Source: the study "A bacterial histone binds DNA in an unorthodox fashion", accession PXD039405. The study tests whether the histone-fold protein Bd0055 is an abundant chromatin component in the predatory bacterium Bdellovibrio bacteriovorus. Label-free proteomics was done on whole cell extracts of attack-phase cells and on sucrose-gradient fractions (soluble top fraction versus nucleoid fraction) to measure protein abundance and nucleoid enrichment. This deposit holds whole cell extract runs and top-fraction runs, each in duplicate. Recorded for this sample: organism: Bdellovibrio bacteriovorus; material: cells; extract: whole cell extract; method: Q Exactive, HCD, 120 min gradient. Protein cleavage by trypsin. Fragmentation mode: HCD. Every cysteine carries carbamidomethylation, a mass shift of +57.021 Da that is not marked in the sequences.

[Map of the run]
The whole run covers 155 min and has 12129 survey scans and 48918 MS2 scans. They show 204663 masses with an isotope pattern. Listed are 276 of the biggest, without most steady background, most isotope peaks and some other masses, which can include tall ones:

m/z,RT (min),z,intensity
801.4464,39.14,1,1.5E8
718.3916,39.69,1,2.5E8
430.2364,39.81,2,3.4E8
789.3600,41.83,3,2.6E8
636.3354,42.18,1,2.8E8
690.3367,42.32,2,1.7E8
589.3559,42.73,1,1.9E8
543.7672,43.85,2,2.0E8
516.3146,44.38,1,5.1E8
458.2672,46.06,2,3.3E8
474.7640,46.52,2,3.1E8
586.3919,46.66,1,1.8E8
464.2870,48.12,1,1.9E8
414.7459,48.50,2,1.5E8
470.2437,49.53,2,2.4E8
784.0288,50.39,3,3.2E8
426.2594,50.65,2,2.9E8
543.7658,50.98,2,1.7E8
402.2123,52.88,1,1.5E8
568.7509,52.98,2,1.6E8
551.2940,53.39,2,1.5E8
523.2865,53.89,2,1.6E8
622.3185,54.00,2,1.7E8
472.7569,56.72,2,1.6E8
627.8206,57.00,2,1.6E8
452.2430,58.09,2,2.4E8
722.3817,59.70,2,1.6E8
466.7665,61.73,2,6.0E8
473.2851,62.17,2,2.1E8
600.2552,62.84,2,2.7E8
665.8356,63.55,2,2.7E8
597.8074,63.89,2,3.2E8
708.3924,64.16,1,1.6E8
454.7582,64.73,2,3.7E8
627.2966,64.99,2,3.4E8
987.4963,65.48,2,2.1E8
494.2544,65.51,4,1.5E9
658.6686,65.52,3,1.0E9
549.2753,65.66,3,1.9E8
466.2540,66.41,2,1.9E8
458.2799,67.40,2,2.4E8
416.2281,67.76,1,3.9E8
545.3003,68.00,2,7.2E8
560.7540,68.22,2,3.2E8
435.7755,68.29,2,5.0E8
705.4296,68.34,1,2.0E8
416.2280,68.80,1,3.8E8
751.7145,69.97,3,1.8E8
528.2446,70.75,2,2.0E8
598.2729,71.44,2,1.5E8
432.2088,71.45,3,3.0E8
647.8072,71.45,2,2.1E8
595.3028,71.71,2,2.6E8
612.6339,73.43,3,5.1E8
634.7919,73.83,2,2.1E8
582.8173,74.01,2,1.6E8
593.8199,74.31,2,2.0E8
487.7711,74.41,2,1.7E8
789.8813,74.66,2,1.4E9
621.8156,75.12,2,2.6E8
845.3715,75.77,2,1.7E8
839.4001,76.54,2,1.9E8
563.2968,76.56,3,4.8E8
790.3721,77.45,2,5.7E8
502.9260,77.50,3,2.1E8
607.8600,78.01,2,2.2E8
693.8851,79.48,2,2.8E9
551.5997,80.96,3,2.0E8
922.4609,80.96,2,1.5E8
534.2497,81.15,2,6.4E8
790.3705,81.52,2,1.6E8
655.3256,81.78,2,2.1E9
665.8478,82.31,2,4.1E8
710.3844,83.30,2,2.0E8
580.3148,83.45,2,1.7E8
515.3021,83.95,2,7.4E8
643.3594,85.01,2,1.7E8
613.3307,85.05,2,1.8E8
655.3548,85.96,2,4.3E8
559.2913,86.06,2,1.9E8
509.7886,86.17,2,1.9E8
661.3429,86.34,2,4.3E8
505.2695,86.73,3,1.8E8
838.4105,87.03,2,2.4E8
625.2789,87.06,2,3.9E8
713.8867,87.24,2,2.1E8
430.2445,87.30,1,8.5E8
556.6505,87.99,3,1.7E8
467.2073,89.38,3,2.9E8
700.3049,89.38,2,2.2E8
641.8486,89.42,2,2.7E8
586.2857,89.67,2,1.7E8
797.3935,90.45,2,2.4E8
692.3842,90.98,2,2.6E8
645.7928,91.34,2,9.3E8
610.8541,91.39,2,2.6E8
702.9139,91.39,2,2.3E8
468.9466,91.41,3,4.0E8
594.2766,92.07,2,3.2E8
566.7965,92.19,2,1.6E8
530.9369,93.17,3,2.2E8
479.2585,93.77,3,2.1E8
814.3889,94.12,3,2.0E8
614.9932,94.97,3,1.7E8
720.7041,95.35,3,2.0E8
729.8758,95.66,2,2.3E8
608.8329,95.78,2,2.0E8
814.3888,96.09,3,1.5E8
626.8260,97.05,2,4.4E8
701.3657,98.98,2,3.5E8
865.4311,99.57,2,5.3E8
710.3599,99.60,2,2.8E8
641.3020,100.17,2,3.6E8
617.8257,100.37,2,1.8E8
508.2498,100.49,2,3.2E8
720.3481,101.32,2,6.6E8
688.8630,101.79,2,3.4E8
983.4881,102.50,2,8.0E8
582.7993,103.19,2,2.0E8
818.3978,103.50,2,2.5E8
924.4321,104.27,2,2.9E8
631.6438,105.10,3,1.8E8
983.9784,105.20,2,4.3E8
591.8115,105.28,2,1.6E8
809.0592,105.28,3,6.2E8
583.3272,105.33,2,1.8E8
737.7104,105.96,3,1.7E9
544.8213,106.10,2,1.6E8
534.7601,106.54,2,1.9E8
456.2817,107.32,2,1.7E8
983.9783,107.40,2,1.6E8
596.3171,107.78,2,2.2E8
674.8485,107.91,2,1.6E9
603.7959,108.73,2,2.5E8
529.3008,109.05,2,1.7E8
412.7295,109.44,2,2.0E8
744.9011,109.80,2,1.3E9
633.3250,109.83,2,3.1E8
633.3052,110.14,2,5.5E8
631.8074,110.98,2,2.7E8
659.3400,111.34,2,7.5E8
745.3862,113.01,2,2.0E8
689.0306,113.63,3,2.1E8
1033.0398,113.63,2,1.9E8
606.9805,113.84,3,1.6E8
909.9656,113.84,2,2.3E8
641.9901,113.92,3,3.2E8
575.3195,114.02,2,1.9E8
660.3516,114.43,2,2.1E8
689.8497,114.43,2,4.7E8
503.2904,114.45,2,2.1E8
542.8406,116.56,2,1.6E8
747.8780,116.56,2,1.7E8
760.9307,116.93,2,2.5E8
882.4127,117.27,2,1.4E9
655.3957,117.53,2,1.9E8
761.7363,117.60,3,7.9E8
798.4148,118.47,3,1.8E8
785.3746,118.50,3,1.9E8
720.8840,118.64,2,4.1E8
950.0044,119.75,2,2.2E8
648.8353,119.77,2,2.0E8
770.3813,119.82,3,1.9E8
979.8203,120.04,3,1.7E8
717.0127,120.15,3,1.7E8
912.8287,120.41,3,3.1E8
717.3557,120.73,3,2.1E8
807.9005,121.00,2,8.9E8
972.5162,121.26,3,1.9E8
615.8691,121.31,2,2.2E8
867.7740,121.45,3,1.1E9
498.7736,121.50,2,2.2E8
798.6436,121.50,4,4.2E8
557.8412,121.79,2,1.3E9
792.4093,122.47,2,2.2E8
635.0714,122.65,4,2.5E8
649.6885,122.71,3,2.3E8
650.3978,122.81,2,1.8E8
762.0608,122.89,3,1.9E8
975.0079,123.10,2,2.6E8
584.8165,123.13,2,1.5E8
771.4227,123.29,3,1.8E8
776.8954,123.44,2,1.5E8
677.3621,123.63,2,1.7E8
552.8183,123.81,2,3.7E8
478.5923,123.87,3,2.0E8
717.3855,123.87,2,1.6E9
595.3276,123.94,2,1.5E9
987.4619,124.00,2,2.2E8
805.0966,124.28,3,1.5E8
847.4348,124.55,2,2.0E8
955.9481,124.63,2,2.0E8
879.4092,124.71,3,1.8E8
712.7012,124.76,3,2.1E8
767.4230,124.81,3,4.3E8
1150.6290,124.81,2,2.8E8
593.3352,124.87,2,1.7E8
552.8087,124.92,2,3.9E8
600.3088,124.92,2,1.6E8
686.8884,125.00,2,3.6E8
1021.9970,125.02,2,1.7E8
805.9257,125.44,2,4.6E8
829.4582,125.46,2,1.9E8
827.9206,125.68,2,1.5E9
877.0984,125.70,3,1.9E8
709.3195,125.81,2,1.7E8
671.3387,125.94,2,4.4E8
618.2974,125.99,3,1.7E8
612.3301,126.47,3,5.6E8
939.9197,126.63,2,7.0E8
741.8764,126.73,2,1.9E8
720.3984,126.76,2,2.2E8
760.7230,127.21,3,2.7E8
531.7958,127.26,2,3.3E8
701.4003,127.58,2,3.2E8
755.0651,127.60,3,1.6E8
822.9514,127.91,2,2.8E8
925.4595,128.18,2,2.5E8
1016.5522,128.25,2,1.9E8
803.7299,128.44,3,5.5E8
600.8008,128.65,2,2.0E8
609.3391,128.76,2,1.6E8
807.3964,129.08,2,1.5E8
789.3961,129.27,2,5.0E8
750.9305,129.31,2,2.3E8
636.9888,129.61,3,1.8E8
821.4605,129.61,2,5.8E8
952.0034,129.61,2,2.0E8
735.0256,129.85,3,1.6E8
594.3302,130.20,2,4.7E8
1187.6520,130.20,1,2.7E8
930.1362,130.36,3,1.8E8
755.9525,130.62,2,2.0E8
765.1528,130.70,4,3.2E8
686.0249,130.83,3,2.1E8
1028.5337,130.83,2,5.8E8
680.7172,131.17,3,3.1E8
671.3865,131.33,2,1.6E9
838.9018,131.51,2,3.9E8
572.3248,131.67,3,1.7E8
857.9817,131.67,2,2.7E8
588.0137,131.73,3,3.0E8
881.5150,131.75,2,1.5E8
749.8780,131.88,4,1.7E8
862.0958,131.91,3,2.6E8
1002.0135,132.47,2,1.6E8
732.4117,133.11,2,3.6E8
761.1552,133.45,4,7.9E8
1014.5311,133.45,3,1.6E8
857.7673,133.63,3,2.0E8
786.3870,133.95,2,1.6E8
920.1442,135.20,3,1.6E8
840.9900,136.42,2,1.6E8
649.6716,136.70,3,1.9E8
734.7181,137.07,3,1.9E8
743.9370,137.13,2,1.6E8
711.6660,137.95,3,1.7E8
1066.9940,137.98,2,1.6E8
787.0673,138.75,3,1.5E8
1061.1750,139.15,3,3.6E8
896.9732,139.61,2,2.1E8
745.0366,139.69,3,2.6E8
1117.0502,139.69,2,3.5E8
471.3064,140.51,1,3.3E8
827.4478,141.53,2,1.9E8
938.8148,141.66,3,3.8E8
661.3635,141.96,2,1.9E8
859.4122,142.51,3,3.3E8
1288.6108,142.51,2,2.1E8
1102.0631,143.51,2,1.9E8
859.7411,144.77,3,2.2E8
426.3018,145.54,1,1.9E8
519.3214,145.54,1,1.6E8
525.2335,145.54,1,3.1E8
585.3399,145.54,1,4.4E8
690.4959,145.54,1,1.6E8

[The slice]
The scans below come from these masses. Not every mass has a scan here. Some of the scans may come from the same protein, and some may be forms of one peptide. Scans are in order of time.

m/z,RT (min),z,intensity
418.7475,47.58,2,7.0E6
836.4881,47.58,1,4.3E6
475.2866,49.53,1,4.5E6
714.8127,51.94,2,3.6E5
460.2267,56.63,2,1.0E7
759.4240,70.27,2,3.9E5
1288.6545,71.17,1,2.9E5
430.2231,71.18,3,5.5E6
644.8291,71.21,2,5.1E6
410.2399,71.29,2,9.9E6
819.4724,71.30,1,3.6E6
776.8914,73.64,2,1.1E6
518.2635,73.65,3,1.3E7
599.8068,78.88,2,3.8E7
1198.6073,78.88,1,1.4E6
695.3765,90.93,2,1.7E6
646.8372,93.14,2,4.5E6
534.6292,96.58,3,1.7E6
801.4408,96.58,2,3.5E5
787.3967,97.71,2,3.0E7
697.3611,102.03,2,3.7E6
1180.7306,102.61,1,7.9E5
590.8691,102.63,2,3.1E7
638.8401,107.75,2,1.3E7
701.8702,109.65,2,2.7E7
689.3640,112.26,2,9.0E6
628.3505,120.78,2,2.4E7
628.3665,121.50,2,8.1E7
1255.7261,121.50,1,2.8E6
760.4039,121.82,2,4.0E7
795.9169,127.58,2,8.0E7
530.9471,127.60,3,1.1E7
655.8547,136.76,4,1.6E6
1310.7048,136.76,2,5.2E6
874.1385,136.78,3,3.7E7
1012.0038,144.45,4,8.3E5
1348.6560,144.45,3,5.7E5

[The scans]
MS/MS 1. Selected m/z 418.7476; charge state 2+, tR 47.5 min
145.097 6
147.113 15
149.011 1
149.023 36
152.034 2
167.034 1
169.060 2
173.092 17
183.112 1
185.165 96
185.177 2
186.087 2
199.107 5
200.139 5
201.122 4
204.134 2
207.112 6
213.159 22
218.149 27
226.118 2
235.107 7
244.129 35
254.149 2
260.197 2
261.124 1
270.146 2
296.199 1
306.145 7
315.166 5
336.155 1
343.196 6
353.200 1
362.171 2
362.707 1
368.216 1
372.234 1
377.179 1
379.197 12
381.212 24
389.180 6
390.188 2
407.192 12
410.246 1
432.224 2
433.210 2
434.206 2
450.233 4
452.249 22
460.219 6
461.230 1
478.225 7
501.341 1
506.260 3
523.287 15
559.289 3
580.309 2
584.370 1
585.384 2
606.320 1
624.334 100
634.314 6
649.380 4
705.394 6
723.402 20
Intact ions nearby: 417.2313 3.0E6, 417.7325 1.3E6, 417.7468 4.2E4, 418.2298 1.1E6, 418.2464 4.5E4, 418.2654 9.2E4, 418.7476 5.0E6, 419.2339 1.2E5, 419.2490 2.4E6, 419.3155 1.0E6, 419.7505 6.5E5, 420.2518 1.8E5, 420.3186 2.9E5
First choice: IVTAAYAK 99%
Annotation: 624.33 [y6]; 185.17 [a2]; 244.13 [internal TAA]; 218.15 [y2]; 381.21 [y3]; 213.16 [b2]; 452.25 [y4]; 723.40 [y7]; 173.09 [internal TA]; 147.11 [y1]; 523.29 [y5]; 407.19 [internal TAAY]; 235.11 [internal AY]; 306.15 [internal AAY]; 207.11 [internal AY-28]; 705.39 [y7-18]; 145.10 [internal TA-28]; 343.20 [internal VTAA]; 200.14 [y2-18]; 201.12 [y2-17]; 506.26 [y5-17]; 226.12 [internal TAA-18]; 377.18 [internal AAYA]; 353.20 [y7-18(2+)]; 606.32 [y6-18]; 296.20 [b3-18]

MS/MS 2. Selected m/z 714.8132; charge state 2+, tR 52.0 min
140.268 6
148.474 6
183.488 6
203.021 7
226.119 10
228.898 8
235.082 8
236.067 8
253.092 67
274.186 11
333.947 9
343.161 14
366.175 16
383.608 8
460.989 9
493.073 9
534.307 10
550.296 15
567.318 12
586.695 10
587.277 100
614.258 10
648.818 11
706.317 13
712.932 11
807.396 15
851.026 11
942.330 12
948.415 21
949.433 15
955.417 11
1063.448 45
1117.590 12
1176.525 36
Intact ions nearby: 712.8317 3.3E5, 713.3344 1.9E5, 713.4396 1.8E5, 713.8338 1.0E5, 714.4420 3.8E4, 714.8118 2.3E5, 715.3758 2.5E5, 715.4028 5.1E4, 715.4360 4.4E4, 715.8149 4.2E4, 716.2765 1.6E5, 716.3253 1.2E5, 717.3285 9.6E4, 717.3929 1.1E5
First choice: DHLDCGSVASPN(+0.98)R 55%
Annotation: 253.09 [b2]; 1063.45 [y10]; 1176.53 [y11]; 948.42 [y9]; 366.18 [b3]; 235.08 [b2-18]

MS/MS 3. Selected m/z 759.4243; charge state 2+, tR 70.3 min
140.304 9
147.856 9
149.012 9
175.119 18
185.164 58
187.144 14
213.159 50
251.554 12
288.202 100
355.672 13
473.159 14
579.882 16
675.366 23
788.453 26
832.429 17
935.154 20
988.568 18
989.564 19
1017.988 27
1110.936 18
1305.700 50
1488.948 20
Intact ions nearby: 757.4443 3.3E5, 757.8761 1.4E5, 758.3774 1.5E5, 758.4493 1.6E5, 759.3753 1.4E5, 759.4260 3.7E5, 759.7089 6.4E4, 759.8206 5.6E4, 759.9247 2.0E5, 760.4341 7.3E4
First choice: VLESTSLIVEDGKK 90%
Annotation: 185.16 [a2]; 213.16 [b2]; 1305.70 [y12]; 788.45 [y7]; 675.37 [y6]; 989.56 [y9 13C]; 988.57 [y9]

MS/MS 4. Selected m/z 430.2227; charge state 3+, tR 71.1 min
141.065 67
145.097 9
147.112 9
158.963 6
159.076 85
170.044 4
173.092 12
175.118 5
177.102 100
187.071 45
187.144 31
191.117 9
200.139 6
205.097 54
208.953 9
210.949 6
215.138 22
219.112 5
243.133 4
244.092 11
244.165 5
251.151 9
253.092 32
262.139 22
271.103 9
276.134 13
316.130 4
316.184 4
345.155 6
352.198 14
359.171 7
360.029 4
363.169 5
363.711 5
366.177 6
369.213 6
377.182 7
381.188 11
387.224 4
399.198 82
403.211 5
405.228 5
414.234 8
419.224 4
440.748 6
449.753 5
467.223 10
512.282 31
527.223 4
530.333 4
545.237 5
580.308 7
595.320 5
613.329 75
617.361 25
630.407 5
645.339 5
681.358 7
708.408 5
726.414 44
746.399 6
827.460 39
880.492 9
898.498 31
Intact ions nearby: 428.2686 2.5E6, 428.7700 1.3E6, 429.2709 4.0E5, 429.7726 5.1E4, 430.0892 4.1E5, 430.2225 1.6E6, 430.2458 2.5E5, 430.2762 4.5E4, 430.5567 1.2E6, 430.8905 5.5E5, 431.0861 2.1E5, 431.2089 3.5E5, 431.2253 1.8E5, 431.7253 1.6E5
First choice: GEGFATLTIHDK 99%
Annotation: 177.10 [internal GF-28]; 159.08 [a2]; 399.20 [y3]; 613.33 [y5]; 205.10 [internal GF]; 187.07 [b2]; 726.41 [y6]; 827.46 [y7]; 253.09 [internal HD]; 898.50 [y8]; 187.14 [internal TL-28]; 512.28 [y4]; 215.14 [internal TL]; 262.14 [y2]; 352.20 [internal TIH]; 276.13 [internal GFA]; 173.09 [internal AT]; 381.19 [y3-18]; 244.09 [b3]; 467.22 [internal TIHD]; 880.49 [y8-18]; 145.10 [internal AT-28]; 147.11 [y1]; 191.12 [internal FA-28]; 251.15 [internal IH]; 414.23 [y7(2+)]; 377.18 [internal GFAT]; 366.18 [internal IHD]; 440.75 [y8-18(2+)]; 219.11 [internal FA]; 363.71 [y6(2+)]; 449.75 [y8(2+)]; 405.23 [y7-18(2+)]; 708.41 [y6-18]; 595.32 [y5-18]; 545.24 [b6-18]; 316.18 [internal TLT]; 387.22 [internal ATLT]

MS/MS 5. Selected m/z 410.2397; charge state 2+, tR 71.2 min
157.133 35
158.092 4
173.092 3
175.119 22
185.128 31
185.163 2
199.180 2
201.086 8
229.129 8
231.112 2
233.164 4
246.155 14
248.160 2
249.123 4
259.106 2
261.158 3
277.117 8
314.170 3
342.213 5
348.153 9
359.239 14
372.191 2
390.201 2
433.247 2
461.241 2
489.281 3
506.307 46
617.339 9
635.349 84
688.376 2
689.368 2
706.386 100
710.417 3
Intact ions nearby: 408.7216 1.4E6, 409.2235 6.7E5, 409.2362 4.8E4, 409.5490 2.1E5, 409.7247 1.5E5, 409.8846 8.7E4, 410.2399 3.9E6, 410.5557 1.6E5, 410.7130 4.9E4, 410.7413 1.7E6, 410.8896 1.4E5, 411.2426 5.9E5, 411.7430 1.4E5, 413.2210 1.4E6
First choice: IAEFIAR 99%
Annotation: 706.39 [y6]; 635.35 [y5]; 506.31 [y4]; 157.13 [a2]; 185.13 [b2]; 175.12 [y1]; 359.24 [y3]; 246.16 [y2]; 348.15 [internal AEF]; 617.34 [y5-18]; 277.12 [internal EF]; 229.13 [y2-17]; 201.09 [internal AE]; 342.21 [y3-17]; 249.12 [internal EF-28]; 233.16 [internal FI-28]; 158.09 [y1-17]; 173.09 [internal AE-28]; 314.17 [b3]; 261.16 [internal FI]; 489.28 [y4-17]; 688.38 [y6-18]; 461.24 [b4]; 372.19 [internal EFI-18]; 390.20 [internal EFI]; 259.11 [internal EF-18]

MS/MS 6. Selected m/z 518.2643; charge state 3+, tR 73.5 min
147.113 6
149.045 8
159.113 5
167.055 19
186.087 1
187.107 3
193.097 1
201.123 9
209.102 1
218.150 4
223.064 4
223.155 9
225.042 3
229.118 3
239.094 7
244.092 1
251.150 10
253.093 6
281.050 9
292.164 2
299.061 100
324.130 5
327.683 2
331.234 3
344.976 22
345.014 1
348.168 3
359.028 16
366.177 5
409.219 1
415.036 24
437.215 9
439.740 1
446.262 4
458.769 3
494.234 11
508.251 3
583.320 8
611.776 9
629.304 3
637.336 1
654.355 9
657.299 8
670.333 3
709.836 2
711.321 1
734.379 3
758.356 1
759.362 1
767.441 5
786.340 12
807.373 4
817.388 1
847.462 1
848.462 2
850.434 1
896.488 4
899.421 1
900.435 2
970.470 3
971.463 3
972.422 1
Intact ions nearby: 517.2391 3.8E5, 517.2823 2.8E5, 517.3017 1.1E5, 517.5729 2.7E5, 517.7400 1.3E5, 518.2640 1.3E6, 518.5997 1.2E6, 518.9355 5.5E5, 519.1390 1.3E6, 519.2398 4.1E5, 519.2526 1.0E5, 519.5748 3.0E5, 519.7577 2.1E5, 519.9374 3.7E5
First choice: HLDAGYELAHDIAK 99%
Annotation: 786.34 [b7]; 494.23 [b5]; 251.15 [b2]; 437.22 [b4]; 223.16 [a2]; 654.36 [y6]; 201.12 [y2-17]; 611.78 [b11(2+)]; 657.30 [b6]; 583.32 [y5]; 147.11 [y1]; 324.13 [internal AHD]; 767.44 [y7]; 366.18 [b3]; 446.26 [y4]; 218.15 [y2]; 896.49 [y8]; 348.17 [b3-18]; 629.30 [a6]; 331.23 [y3]; 970.47 [b9]; 292.16 [y5(2+)]; 327.68 [y6(2+)]; 899.42 [b8]; 637.34 [y6-17]; 409.22 [a4]; 439.74 [y8-18(2+)]; 244.09 [internal DAG]

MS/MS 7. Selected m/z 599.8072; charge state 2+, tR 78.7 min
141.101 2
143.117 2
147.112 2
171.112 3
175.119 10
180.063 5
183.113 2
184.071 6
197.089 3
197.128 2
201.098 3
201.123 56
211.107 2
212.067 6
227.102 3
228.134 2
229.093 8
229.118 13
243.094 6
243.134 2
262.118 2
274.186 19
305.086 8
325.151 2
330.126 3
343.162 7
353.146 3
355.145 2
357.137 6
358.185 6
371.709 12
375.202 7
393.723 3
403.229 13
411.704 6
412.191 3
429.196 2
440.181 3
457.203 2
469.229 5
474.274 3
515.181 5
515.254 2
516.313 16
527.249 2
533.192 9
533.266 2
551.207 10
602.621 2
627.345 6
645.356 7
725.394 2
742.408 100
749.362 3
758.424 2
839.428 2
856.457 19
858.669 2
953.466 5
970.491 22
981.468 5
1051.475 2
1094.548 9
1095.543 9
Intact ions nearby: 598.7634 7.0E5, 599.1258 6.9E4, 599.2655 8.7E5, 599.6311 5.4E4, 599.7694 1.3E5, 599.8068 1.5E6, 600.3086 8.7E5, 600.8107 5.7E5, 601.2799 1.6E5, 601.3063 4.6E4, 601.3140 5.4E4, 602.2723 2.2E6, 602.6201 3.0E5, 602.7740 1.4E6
First choice: DINNPEIEVR 99%
Annotation: 742.41 [y6]; 201.12 [a2]; 970.49 [y8]; 856.46 [y7]; 274.19 [y2]; 516.31 [y4]; 229.12 [b2]; 403.23 [y3]; 371.71 [y6(2+)]; 175.12 [y1]; 229.09 [internal NN]; 343.16 [b3]; 645.36 [y5]; 627.35 [y5-18]; 953.47 [y8-17]; 469.23 [internal PEIE]; 227.10 [internal PE]; 201.10 [internal NN-28]; 440.18 [b4-17]; 325.15 [b3-18]; 228.13 [internal IN]; 457.20 [b4]; 839.43 [y7-17]; 211.11 [b2-18]; 243.13 [internal EI]

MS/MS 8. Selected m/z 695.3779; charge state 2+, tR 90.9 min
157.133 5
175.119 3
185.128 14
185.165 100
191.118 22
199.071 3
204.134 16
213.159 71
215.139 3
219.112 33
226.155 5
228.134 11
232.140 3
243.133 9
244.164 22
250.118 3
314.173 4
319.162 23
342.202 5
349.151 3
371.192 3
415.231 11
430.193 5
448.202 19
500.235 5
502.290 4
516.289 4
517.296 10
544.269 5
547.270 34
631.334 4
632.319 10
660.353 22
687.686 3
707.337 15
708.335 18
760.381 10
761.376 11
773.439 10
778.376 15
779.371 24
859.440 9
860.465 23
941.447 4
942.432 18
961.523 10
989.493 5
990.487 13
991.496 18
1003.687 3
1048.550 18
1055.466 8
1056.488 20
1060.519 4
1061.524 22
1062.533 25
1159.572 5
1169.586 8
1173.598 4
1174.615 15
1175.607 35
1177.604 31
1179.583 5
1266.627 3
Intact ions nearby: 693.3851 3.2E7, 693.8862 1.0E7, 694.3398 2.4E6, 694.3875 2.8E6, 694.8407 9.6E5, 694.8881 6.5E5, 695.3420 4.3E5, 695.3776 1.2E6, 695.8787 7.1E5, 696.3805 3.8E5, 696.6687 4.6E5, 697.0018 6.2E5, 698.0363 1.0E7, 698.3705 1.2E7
Relative to scan 3, this peptide measures about 128.09 Da lighter. The peaks in common include scan 3's b2. Moved by the same mass: scan 3's y6 to 547.27 (y5 here), y7 to 660.35 (y6 here), y9 to 860.47 (y8 here), y12 to 1177.60 (y11 here).
First choice: VLESTSLIVEDGK 99%
Annotation: 185.17 [a2]; 213.16 [b2]; 547.27 [y5]; 1177.60 [y11]; 319.16 [y3]; 860.47 [y8]; 660.35 [y6]; 448.20 [y4]; 1048.55 [y10]; 204.13 [y2]; 773.44 [y7]; 961.52 [y9]; 243.13 [internal LE]; 342.20 [b3]; 1159.57 [y11-18]; 430.19 [y4-18]; 215.14 [internal LE-28]

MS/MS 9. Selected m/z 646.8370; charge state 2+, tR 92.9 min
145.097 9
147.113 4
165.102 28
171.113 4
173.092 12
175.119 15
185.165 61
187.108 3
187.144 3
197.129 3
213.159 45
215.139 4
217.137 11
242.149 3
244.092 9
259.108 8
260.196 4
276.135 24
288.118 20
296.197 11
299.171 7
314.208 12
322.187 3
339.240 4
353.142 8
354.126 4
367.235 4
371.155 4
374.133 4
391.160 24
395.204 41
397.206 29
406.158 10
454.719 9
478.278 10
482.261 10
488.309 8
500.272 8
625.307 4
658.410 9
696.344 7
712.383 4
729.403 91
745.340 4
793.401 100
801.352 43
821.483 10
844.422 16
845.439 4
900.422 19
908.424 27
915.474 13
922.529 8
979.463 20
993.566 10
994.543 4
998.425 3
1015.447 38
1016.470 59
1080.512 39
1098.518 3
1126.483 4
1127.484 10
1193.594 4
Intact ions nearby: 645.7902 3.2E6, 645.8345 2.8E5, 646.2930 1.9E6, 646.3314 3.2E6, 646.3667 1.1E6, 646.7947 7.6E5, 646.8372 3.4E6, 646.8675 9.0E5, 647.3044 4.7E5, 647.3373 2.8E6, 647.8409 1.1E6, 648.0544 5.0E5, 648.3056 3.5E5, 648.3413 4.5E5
First choice: VLTADPAM(+15.99)GVFR 99%
Annotation: 793.40 [y7]; 729.40 [y7-64]; 185.17 [a2]; 213.16 [b2]; 1080.51 [y10]; 397.21 [y7(2+)]; 908.42 [y8]; 288.12 [internal TAD]; 979.46 [y9]; 175.12 [y1]; 173.09 [internal TA]; 314.21 [b3]; 296.20 [b3-18]; 478.28 [y4]; 482.26 [b5-18]; 454.72 [y8(2+)]; 145.10 [internal TA-28]; 500.27 [b5]; 696.34 [y6]; 215.14 [internal LT]; 367.24 [b4-18]; 625.31 [y5]; 1193.59 [y11]; 187.14 [internal LT-28]; 197.13 [internal LT-18]; 322.19 [y2]
Likely interfering peptide: LGQATYAVVELK, 2+, precursor 646.37. Ions: 147.11 [y1]; 171.11 [b2]; 260.20 [y2]; 299.17 [b3]; 488.31 [y4]; 658.41 [y6]; 922.53 [y8]; 993.57 [y9]

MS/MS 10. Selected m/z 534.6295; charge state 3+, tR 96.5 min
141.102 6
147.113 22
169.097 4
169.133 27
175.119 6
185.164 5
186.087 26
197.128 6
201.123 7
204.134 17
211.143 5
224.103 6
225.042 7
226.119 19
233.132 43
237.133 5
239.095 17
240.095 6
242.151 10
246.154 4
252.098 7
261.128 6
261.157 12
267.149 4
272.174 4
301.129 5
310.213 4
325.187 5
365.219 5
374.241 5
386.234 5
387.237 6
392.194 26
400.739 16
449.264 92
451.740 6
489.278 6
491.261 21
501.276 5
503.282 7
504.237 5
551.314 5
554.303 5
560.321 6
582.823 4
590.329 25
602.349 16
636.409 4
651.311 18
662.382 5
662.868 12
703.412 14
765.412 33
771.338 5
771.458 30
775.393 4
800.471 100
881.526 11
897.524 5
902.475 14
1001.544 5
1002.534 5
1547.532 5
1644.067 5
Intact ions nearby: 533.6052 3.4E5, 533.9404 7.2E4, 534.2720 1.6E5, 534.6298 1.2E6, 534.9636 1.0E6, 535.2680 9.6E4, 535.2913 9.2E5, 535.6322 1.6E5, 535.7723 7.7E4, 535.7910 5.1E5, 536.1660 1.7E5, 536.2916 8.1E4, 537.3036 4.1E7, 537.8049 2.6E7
First choice: M(+15.99)IQLVVHYVELNK 99%
Annotation: 233.13 [a2]; 765.41 [y6]; 147.11 [y1]; 602.35 [y5]; 902.48 [y7]; 662.87 [y11-17(2+)]; 261.16 [y2]; 503.28 [y4]; 197.13 [b2-64]; 261.13 [b2]; 451.74 [y7(2+)]; 374.24 [y3]; 662.38 [y11-18(2+)]; 1001.54 [y8]; 325.19 [b3-64]; 501.28 [y8(2+)]; 636.41 [b6-64]

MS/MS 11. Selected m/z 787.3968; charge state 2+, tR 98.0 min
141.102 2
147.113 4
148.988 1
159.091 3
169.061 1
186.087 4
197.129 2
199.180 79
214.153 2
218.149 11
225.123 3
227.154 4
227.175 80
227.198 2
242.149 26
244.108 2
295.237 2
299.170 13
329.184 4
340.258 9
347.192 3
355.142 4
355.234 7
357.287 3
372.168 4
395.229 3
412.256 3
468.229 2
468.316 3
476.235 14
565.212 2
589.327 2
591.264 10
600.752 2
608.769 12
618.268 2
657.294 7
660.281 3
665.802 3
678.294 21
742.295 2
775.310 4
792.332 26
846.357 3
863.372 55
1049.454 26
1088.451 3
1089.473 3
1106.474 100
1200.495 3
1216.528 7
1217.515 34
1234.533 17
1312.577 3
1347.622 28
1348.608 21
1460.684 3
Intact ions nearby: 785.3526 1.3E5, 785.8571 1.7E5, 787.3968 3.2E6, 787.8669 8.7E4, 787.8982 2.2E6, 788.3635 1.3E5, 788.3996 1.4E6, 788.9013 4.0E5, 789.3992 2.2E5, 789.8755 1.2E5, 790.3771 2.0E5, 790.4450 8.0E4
First choice: IILQGWANSDEEAK 99%
Annotation: 1106.47 [y10]; 227.18 [b2]; 199.18 [a2]; 863.37 [y8]; 1217.52 [y11-17]; 1347.62 [y12]; 242.15 [internal LQ]; 1049.45 [y9]; 792.33 [y7]; 678.29 [y6]; 1234.53 [y11]; 476.24 [y4]; 299.17 [internal LQG]; 608.77 [y11-18(2+)]; 218.15 [y2]; 591.26 [y5]; 340.26 [b3]; 355.23 [internal ILQ]; 1216.53 [y11-18]; 186.09 [internal QG]; 329.18 [y3-18]; 775.31 [y7-17]; 372.17 [internal QGW]; 147.11 [y1]; 1088.45 [y10-18]; 468.32 [b4]; 347.19 [y3]; 665.80 [y12-17(2+)]; 159.09 [imm. W]; 1460.68 [y13]; 412.26 [internal ILQG]; 660.28 [y6-18]; 244.11 [internal GW]; 214.15 [internal LQ-28]

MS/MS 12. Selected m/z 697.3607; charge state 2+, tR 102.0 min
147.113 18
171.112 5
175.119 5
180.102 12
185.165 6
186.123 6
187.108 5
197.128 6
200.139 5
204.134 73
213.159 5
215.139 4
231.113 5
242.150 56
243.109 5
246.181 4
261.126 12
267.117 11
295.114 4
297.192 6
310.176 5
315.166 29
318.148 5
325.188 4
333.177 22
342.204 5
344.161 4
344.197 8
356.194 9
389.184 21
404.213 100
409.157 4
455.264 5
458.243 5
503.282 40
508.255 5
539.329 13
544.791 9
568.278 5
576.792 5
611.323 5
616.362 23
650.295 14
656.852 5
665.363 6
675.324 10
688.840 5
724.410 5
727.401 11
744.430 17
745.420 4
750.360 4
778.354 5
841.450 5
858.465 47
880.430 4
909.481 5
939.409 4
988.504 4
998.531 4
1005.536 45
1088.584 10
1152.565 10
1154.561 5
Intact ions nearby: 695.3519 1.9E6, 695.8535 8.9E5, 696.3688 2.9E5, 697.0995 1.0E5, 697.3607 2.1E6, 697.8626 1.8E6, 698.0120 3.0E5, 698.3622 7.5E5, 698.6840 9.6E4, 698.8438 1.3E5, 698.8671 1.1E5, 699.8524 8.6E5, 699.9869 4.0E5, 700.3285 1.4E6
First choice: AGLM(+15.99)FNQLVAEGK 99%
Annotation: 404.21 [y4]; 204.13 [y2]; 242.15 [b3]; 858.47 [y8]; 1005.54 [y9]; 503.28 [y5]; 315.17 [y3-18]; 616.36 [y6]; 333.18 [y3]; 389.18 [b4]; 147.11 [y1]; 744.43 [y7]; 650.30 [b6]; 261.13 [internal LM(+15.99)]; 727.40 [y7-17]; 1152.57 [y10]; 356.19 [internal NQL]; 544.79 [y10-64(2+)]; 186.12 [y2-18]; 665.36 [precursor-64(2+)]; 185.17 [internal LV-28]; 171.11 [internal GL]; 213.16 [internal LV]; 778.35 [b7]; 318.15 [internal GLM(+15.99)]; 455.26 [internal NQLV]; 576.79 [y10(2+)]; 187.11 [y2-17]; 243.11 [internal NQ]; 568.28 [y10-17(2+)]; 688.84 [precursor-17(2+)]; 750.36 [a7]; 988.50 [y9-17]; 325.19 [b4-64]

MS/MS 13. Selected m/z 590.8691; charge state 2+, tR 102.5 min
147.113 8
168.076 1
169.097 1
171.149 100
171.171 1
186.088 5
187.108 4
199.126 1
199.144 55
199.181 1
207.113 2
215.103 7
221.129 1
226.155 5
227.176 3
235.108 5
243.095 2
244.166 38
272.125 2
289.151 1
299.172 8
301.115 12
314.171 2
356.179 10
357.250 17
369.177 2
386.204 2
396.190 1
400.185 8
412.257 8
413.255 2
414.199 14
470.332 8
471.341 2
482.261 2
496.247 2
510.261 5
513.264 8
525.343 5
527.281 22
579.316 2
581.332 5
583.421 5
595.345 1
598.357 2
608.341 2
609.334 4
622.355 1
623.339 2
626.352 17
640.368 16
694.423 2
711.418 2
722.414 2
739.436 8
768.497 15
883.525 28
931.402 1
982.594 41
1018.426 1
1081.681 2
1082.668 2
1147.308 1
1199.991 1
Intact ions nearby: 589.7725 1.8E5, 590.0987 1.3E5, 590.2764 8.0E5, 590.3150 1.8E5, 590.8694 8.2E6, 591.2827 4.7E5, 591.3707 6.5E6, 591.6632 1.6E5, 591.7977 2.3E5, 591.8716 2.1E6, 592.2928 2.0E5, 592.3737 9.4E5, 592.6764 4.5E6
First choice: VVVDGQILLPK 99%
Annotation: 171.15 [a2]; 199.14 [b2]; 982.59 [y9]; 244.17 [y2]; 883.53 [y8]; 357.25 [y3]; 768.50 [y7]; 414.20 [internal DGQI]; 301.12 [internal DGQ]; 299.17 [internal GQI]; 470.33 [y4]; 412.26 [internal GQIL]; 147.11 [y1]; 400.19 [internal VDGQ]; 215.10 [internal VD]; 583.42 [y5]; 226.16 [y2-18]; 186.09 [internal GQ]; 187.11 [internal VD-28]; 227.18 [internal IL]; 272.13 [internal VDG]; 314.17 [internal VVD]; 199.18 [internal IL-28]

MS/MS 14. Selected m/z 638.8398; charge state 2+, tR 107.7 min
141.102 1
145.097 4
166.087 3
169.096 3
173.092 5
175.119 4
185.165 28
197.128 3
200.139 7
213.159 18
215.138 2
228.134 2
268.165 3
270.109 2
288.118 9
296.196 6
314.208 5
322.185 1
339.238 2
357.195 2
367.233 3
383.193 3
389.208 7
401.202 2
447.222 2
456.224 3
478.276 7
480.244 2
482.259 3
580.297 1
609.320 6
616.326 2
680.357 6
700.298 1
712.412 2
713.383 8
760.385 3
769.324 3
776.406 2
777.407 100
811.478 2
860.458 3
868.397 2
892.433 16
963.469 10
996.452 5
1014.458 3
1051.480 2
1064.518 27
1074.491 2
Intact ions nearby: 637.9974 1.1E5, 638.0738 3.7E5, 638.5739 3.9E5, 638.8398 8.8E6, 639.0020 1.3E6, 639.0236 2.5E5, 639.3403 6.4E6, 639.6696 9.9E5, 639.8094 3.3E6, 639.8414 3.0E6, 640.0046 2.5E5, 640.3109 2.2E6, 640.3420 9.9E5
Relative to scan 9, the neutral mass is about 15.99 Da lighter. The peaks in common include scan 9's b2, b3, y1, y2 and y4. Shifted by that mass, divided by the ion's charge: scan 9's y5 to 609.32, y6 to 680.36, y7 to 777.41, y7(2+) to 389.21, y8 to 892.43.
First choice: VLTADPAMGVFR 99%
Annotation: 777.41 [y7]; 185.17 [a2]; 1064.52 [y10]; 213.16 [b2]; 892.43 [y8]; 963.47 [y9]; 288.12 [internal TAD]; 389.21 [y7(2+)]; 478.28 [y4]; 296.20 [b3-18]; 680.36 [y6]; 609.32 [y5]; 314.21 [b3]; 173.09 [internal TA]; 145.10 [internal TA-28]; 175.12 [y1]; 482.26 [b5-18]; 760.39 [y7-17]; 197.13 [internal LT-18]; 367.23 [b4-18]; 169.10 [internal PA]; 456.22 [internal PAMGV]; 215.14 [internal LT]; 401.20 [internal LTAD]; 270.11 [internal TAD-18]; 141.10 [internal PA-28]; 322.19 [y2]; 580.30 [y11-18(2+)]

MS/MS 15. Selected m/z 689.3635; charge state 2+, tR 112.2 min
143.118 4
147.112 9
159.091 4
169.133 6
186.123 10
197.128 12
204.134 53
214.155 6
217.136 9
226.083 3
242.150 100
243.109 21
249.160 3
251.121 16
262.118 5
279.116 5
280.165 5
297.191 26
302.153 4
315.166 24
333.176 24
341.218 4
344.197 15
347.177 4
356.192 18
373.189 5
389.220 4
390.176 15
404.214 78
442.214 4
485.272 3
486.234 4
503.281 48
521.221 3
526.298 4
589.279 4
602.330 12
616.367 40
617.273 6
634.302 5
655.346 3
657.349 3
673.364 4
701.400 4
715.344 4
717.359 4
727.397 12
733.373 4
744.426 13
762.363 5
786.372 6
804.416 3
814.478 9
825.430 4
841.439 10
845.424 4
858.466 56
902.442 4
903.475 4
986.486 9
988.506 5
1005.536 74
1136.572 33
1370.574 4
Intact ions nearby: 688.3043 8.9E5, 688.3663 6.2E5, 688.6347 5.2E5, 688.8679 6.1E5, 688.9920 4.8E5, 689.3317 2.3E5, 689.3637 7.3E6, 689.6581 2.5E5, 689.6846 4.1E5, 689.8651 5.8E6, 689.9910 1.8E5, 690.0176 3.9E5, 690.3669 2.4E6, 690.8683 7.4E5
Relative to scan 12, this peptide measures about 15.99 Da lighter. Recurring here: scan 12's y2, y3, y4, y5, y6, y7, y8 and y9. Moved by the same mass: that scan's b4 to 373.19, b6 to 634.30, b7 to 762.36, y10 to 1136.57.
First choice: AGLMFNQLVAEGK 99%
Annotation: 242.15 [b3]; 404.21 [y4]; 1005.54 [y9]; 858.47 [y8]; 204.13 [y2]; 503.28 [y5]; 616.37 [y6]; 1136.57 [y10]; 333.18 [y3]; 315.17 [y3-18]; 243.11 [internal NQ]; 356.19 [internal NQL]; 251.12 [internal MF-28]; 390.18 [internal FNQ]; 744.43 [y7]; 727.40 [y7-17]; 186.12 [y2-18]; 841.44 [y8-17]; 147.11 [y1]; 617.27 [b6-17]; 214.16 [a3]; 262.12 [internal FN]; 373.19 [b4]; 988.51 [y9-17]; 634.30 [b6]; 762.36 [b7]; 279.12 [internal MF]; 302.15 [internal GLM]; 341.22 [internal QLV]; 485.27 [y5-18]

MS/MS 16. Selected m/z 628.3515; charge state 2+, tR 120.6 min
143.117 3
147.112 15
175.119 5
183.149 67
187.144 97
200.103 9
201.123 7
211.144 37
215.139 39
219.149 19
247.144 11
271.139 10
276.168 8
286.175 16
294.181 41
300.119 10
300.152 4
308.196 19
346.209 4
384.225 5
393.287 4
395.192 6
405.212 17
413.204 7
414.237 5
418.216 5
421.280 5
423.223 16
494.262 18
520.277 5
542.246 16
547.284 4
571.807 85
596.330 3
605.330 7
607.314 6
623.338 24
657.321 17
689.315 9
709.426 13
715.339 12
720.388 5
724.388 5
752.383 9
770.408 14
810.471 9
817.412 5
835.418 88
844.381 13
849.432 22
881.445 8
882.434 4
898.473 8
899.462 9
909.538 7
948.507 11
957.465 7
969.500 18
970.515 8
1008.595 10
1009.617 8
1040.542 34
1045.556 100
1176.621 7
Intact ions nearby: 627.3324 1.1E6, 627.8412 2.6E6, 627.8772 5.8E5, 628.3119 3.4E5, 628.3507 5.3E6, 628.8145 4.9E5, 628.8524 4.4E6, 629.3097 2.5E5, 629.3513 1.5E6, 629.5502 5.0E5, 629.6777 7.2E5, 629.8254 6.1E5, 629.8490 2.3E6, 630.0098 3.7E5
First choice: LPPLPDSIEFK 99%
Annotation: 1045.56 [y9]; 835.42 [y7]; 571.81 [y10(2+)]; 183.15 [a2]; 294.18 [y2]; 211.14 [b2]; 623.34 [y5]; 308.20 [b3]; 405.21 [y3-18]; 542.25 [internal PDSIE]; 423.22 [y3]; 147.11 [y1]; 948.51 [y8]; 300.12 [internal PDS]; 689.32 [internal PDSIEF]; 276.17 [y2-18]; 605.33 [y5-18]; 201.12 [internal SI]; 413.20 [internal LPDS]; 418.22 [y7(2+)]; 720.39 [b7]; 520.28 [internal PPLPD]; 817.41 [y7-18]; 421.28 [b4]; 393.29 [a4]

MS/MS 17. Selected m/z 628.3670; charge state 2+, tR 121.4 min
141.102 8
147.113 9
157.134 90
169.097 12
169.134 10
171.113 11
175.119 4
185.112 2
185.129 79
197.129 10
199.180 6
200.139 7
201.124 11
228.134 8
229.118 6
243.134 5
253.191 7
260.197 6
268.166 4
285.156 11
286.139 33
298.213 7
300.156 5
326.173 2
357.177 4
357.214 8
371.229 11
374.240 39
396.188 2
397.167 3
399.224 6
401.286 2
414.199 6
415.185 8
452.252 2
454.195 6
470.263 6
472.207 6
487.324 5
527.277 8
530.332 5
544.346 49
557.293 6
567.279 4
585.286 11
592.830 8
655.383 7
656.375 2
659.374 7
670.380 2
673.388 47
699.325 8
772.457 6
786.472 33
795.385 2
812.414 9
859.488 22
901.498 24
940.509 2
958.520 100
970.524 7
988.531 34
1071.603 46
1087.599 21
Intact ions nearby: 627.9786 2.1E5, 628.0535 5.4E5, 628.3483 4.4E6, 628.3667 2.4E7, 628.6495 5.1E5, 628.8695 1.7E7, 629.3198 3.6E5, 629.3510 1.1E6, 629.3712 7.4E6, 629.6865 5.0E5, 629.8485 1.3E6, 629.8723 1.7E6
First choice: ALLGDIEGINIK 99%
Annotation: 958.52 [y9]; 157.13 [a2]; 185.13 [b2]; 544.35 [y5]; 673.39 [y6]; 1071.60 [y10]; 374.24 [y3]; 286.14 [internal LGD]; 786.47 [y7]; 901.50 [y8]; 201.12 [internal DI-28]; 285.16 [internal GIN]; 171.11 [internal LG]; 147.11 [y1]; 357.21 [y3-17]; 228.13 [internal IN]; 415.19 [internal GDIE]; 655.38 [y6-18]; 298.21 [b3]; 200.14 [internal IN-28]; 414.20 [internal EGIN]; 399.22 [internal LLGD]; 260.20 [y2]; 470.26 [b5]; 229.12 [internal DI]; 300.16 [internal IEG]; 487.32 [y4]; 243.13 [internal IE]; 452.25 [b5-18]; 940.51 [y9-18]
Likely interfering peptide: APVESLEELIR, 2+, precursor 628.35. Ions: 169.10 [b2]; 175.12 [y1]; 268.17 [b3]; 401.29 [y3]; 530.33 [y4]; 659.37 [y5]; 772.46 [y6]; 859.49 [y7]; 988.53 [y8]; 1087.60 [y9]

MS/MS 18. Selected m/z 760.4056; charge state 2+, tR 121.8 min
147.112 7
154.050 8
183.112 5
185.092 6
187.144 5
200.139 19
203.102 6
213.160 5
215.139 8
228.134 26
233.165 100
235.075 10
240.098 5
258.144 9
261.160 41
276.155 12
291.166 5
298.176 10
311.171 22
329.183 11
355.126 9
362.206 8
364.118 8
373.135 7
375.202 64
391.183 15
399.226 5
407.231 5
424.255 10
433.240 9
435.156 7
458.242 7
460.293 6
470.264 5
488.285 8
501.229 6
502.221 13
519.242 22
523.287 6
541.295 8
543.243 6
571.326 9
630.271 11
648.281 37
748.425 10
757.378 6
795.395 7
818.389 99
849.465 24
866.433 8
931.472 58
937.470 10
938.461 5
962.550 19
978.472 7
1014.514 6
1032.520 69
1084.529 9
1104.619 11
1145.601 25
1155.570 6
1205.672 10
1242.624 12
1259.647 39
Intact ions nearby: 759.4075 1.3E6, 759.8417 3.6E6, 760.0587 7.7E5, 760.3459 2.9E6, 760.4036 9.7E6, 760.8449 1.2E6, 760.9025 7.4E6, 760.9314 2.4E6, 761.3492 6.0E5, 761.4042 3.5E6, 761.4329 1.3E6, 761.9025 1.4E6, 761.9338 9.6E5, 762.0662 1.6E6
First choice: FINLTLGIEQDEK 99%
Annotation: 233.17 [a2]; 818.39 [y7]; 1032.52 [y9]; 375.20 [b3]; 931.47 [y8]; 261.16 [b2]; 1259.65 [y11]; 648.28 [y5]; 228.13 [internal IN]; 1145.60 [y10]; 519.24 [y4]; 311.17 [internal NLT-18]; 200.14 [internal IN-28]; 391.18 [y3]; 276.16 [y2]; 1242.62 [y11-17]; 630.27 [y5-18]; 329.18 [internal NLT]; 258.14 [y2-18]; 355.13 [internal EQD-18]; 571.33 [b5-18]; 488.29 [b4]; 215.14 [internal LT]; 373.14 [internal EQD]; 147.11 [y1]; 460.29 [a4]; 501.23 [y4-18]; 1014.51 [y9-18]; 187.14 [internal LT-28]
Likely interfering peptide: TTLTAAITTTLAASGK, 2+, precursor 760.93. Ions: 203.10 [b2]; 291.17 [y3]; 362.21 [y4]; 433.24 [y5]; 849.47 [y9]; 962.55 [y10]; 1104.62 [y12]; 1205.67 [y13]

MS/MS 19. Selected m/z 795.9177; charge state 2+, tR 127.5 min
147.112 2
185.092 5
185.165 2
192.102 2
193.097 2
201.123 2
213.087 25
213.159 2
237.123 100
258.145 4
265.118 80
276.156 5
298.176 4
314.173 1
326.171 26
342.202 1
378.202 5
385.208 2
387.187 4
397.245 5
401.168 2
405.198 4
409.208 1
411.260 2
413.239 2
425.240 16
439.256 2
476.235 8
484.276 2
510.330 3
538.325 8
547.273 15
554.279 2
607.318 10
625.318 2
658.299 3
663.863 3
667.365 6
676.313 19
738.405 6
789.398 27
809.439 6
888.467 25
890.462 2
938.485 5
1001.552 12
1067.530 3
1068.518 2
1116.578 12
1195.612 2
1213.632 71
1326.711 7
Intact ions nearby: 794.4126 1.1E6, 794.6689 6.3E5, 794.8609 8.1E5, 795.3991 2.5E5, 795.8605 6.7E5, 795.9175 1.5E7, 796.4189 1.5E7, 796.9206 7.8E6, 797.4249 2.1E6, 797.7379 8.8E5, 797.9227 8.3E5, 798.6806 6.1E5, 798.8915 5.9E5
First choice: TYLPDIVIEAAEEK 99%
Annotation: 237.12 [a2]; 265.12 [b2]; 1213.63 [y11]; 789.40 [y7]; 326.17 [internal LPD]; 888.47 [y8]; 213.09 [internal PD]; 676.31 [y6]; 425.24 [internal PDIV]; 547.27 [y5]; 1001.55 [y9]; 1116.58 [y10]; 607.32 [y11(2+)]; 538.33 [internal PDIVI]; 476.24 [y4]; 1326.71 [y12]; 667.37 [internal PDIVIE]; 378.20 [b3]; 276.16 [y2]; 185.09 [internal PD-28]; 258.15 [y2-18]; 405.20 [y3]; 387.19 [y3-18]; 663.86 [y12(2+)]; 658.30 [y6-18]; 401.17 [internal EAAE]; 1195.61 [y11-18]; 439.26 [internal LPDI]; 147.11 [y1]; 213.16 [internal IV]; 413.24 [internal VIEA]; 385.21 [internal IEAA]; 185.17 [internal IV-28]; 342.20 [internal VIE]; 314.17 [internal IEA]

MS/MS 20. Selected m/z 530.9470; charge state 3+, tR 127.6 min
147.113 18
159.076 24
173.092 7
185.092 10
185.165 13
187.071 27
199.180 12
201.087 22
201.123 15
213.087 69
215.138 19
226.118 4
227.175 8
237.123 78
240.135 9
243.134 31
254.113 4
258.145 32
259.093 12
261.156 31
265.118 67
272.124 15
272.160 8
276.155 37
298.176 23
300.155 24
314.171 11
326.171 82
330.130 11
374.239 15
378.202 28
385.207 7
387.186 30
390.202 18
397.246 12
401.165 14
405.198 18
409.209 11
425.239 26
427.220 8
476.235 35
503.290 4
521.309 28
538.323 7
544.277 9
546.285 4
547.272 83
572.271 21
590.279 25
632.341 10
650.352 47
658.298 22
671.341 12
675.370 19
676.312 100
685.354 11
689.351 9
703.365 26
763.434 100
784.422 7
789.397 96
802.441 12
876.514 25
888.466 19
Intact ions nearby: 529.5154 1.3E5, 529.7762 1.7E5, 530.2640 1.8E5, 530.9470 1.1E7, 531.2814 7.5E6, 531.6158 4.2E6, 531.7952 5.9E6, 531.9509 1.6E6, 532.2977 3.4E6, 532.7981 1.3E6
The same neutral mass as scan 19, in a different charge state and at about the same time. The peaks in common include scan 19's y1, y2, y3, y4, y5, y6, y7 and y8.
First choice: TYLPDIVIEAAEEK 99%
Annotation: 676.31 [y6]; 789.40 [y7]; 547.27 [y5]; 326.17 [internal LPD]; 237.12 [a2]; 213.09 [internal PD]; 265.12 [b2]; 276.16 [y2]; 476.24 [y4]; 258.15 [y2-18]; 243.13 [internal IE]; 387.19 [y3-18]; 378.20 [b3]; 425.24 [internal PDIV]; 703.37 [b6]; 590.28 [b5]; 201.09 [internal EA]; 658.30 [y6-18]; 572.27 [b5-18]; 215.14 [internal IE-28]; 675.37 [a6]; 888.47 [y8]; 147.11 [y1]; 405.20 [y3]; 272.12 [internal EAA]; 401.17 [internal EAAE]; 802.44 [b7]; 259.09 [internal EE]; 330.13 [internal AEE]; 314.17 [internal IEA]; 685.35 [b6-18]; 185.09 [internal PD-28]; 173.09 [internal EA-28]; 538.32 [internal PDIVI]; 385.21 [internal IEAA]; 784.42 [b7-18]; 254.11 [internal EAA-18]
Likely interfering peptide: DAILEFLNK, 2+, precursor 531.80. Ions: 187.07 [b2]; 261.16 [y2]; 300.16 [b3]; 374.24 [y3]; 521.31 [y4]; 650.35 [y5]; 689.35 [b6]; 763.43 [y6]; 876.51 [y7]

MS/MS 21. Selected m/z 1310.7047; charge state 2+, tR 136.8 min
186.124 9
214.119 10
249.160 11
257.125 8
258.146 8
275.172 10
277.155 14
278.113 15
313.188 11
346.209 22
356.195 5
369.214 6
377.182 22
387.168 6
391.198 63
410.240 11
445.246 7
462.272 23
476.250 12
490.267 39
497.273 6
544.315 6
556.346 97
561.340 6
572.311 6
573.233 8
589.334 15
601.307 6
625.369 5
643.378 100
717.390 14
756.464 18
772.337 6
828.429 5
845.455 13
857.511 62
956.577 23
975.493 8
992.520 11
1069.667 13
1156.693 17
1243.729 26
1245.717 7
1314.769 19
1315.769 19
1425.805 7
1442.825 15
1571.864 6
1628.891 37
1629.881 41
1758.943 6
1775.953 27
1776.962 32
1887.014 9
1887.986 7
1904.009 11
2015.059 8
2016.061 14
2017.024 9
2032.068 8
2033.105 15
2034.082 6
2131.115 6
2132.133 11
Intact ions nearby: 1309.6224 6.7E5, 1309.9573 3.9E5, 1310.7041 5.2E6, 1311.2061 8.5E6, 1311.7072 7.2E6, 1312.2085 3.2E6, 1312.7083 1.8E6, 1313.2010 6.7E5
First choice: IYNVVQQFGEQASSLVTLSPLAQK 99%
Annotation: 643.38 [y6]; 556.35 [y5]; 391.20 [b3]; 857.51 [y8]; 1629.88 [y16 13C]; 490.27 [b4]; 1628.89 [y16]; 1776.96 [y17 13C]; 1775.95 [y17]; 1243.73 [y12]; 462.27 [a4]; 956.58 [y9]; 346.21 [y3]; 377.18 [internal YNV]; 1315.77 [y13 13C]; 1314.77 [y13]; 756.46 [y7]; 1156.69 [y11]; 589.33 [b5]; 1442.83 [y14]; 278.11 [internal YN]; 2016.06 [y19-17 13C]; 717.39 [b6]; 277.16 [b2]; 845.46 [b7]; 1069.67 [y10]; 476.25 [internal YNVV]; 992.52 [b8]; 1904.01 [y18]; 249.16 [a2]; 313.19 [internal NVV]; 410.24 [internal PLAQ]; 214.12 [internal NV]; 275.17 [y2]; 186.12 [internal NV-28]; 257.13 [internal QQ]; 2015.06 [y19-17]; 258.15 [y2-17]; 975.49 [b8-17]; 2032.07 [y19]; 1425.81 [y14-17]; 1571.86 [y15]; 369.21 [internal SPLA]; 561.34 [a5]; 1758.94 [y17-17]; 572.31 [b5-17]; 625.37 [y6-18]; 356.20 [internal VQQ]; 828.43 [b7-17]

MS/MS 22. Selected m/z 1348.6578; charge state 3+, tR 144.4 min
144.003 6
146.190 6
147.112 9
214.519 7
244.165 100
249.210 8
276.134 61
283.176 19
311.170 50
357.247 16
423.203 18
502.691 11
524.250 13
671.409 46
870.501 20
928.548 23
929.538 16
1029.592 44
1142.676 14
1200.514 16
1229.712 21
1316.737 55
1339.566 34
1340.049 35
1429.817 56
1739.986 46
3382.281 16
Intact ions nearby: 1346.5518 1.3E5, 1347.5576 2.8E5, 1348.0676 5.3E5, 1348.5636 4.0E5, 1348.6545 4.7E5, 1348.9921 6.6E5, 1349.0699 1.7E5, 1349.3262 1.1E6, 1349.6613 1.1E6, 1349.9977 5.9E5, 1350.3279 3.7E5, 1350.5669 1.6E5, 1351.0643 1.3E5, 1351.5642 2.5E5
First choice: FQFTPELGDNSQM(+15.99)TFQTGGDSPGGVISSITGTVSNLLPK 90%
Annotation: 244.17 [y2]; 276.13 [b2]; 1429.82 [y14]; 1316.74 [y13]; 311.17 [internal PGGV]; 1739.99 [y18]; 671.41 [y6]; 1029.59 [y10]; 928.55 [y9]; 1229.71 [y12]; 870.50 [y18(2+)]; 423.20 [b3]; 357.25 [y3]; 1142.68 [y11]; 524.25 [b4]; 147.11 [y1]

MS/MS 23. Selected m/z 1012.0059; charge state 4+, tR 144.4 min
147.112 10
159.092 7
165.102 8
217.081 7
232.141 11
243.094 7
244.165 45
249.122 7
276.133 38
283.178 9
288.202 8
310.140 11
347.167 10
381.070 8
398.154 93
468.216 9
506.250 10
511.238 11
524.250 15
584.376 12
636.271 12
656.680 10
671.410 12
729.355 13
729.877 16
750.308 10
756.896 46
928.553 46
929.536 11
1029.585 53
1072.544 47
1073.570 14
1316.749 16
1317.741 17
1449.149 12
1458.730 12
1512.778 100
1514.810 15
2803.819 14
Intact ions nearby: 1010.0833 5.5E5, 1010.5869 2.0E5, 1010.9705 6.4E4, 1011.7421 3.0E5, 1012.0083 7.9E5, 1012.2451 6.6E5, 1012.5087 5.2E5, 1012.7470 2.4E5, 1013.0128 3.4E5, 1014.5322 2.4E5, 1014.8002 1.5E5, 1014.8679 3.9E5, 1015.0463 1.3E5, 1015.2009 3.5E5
First choice: FQFTPELGDNSQMTFQTGGDTPGGVISSITGTVSNLLPK as its M+3 isotope 55%
Annotation: 1029.59 [y10]; 928.55 [y9]; 244.17 [y2]; 276.13 [b2]; 1317.74 [y13 13C]; 1316.75 [y13]; 524.25 [b4]; 584.38 [y5]; 671.41 [y6]; 147.11 [y1]

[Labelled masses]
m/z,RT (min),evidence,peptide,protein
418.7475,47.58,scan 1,IVTAAYAK,PilQ
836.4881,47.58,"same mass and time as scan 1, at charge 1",IVTAAYAK,PilQ
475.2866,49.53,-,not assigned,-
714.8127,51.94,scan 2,DHLDCGSVASPN(+0.98)R (uncertain),"hutU, if the peptide is right"
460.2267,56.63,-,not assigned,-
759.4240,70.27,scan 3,VLESTSLIVEDGKK,PilQ
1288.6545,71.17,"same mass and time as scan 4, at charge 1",GEGFATLTIHDK,PilQ
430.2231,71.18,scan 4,GEGFATLTIHDK,PilQ
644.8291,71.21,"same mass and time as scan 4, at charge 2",GEGFATLTIHDK,PilQ
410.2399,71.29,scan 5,IAEFIAR,PilQ
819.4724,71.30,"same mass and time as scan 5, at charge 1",IAEFIAR,PilQ
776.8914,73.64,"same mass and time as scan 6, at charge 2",HLDAGYELAHDIAK,hutU
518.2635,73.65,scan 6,HLDAGYELAHDIAK,hutU
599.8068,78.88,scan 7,DINNPEIEVR,PilQ
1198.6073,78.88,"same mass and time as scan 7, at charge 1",DINNPEIEVR,PilQ
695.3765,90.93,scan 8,VLESTSLIVEDGK,PilQ
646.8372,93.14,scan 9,VLTADPAM(+15.99)GVFR,hutU
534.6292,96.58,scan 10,M(+15.99)IQLVVHYVELNK,PilQ
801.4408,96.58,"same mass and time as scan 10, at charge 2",M(+15.99)IQLVVHYVELNK,PilQ
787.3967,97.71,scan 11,IILQGWANSDEEAK,PilQ
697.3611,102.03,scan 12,AGLM(+15.99)FNQLVAEGK,hutU
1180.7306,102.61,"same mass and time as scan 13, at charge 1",VVVDGQILLPK,PilQ
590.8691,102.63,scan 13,VVVDGQILLPK,PilQ
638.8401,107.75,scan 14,VLTADPAMGVFR,hutU
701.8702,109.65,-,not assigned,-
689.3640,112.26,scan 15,AGLMFNQLVAEGK,hutU
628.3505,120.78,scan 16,LPPLPDSIEFK,PilQ
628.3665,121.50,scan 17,ALLGDIEGINIK,PilQ
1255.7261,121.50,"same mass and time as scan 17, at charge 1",ALLGDIEGINIK,PilQ
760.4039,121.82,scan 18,FINLTLGIEQDEK,PilQ
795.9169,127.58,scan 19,TYLPDIVIEAAEEK,PilQ
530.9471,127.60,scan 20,TYLPDIVIEAAEEK,PilQ
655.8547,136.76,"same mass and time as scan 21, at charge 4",IYNVVQQFGEQASSLVTLSPLAQK,PilQ
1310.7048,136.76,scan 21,IYNVVQQFGEQASSLVTLSPLAQK,PilQ
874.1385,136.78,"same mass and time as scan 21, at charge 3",IYNVVQQFGEQASSLVTLSPLAQK,PilQ
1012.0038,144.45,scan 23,FQFTPELGDNSQMTFQTGGDTPGGVISSITGTVSNLLPK as its M+3 isotope (uncertain),"a variant or close relative of PilQ, if the peptide is right"
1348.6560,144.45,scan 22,FQFTPELGDNSQM(+15.99)TFQTGGDSPGGVISSITGTVSNLLPK,PilQ

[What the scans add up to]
- Scans 1, 3, 4, 5, 7, 8, 10, 11, 13, 16, 17, 18, 19, 20, 21 and 22: 15 peptides of Putative pilus assembly transmembrane protein (PilQ, Q6MRH2). These scans cover residues 47-70, 76-83, 94-105, 132-143, 149-159, 164-187, 189-205, 211-224, 232-245, 275-287, 295-333 and 345-358 of its 509 residues. Scan 23 may belong here too.
- Scans 6, 9, 12, 14 and 15: 3 peptides of Urocanate hydratase (hutU, Q6MJM2). These scans cover residues 418-430 and 518-543 of its 552 residues. Scan 2 may belong here too.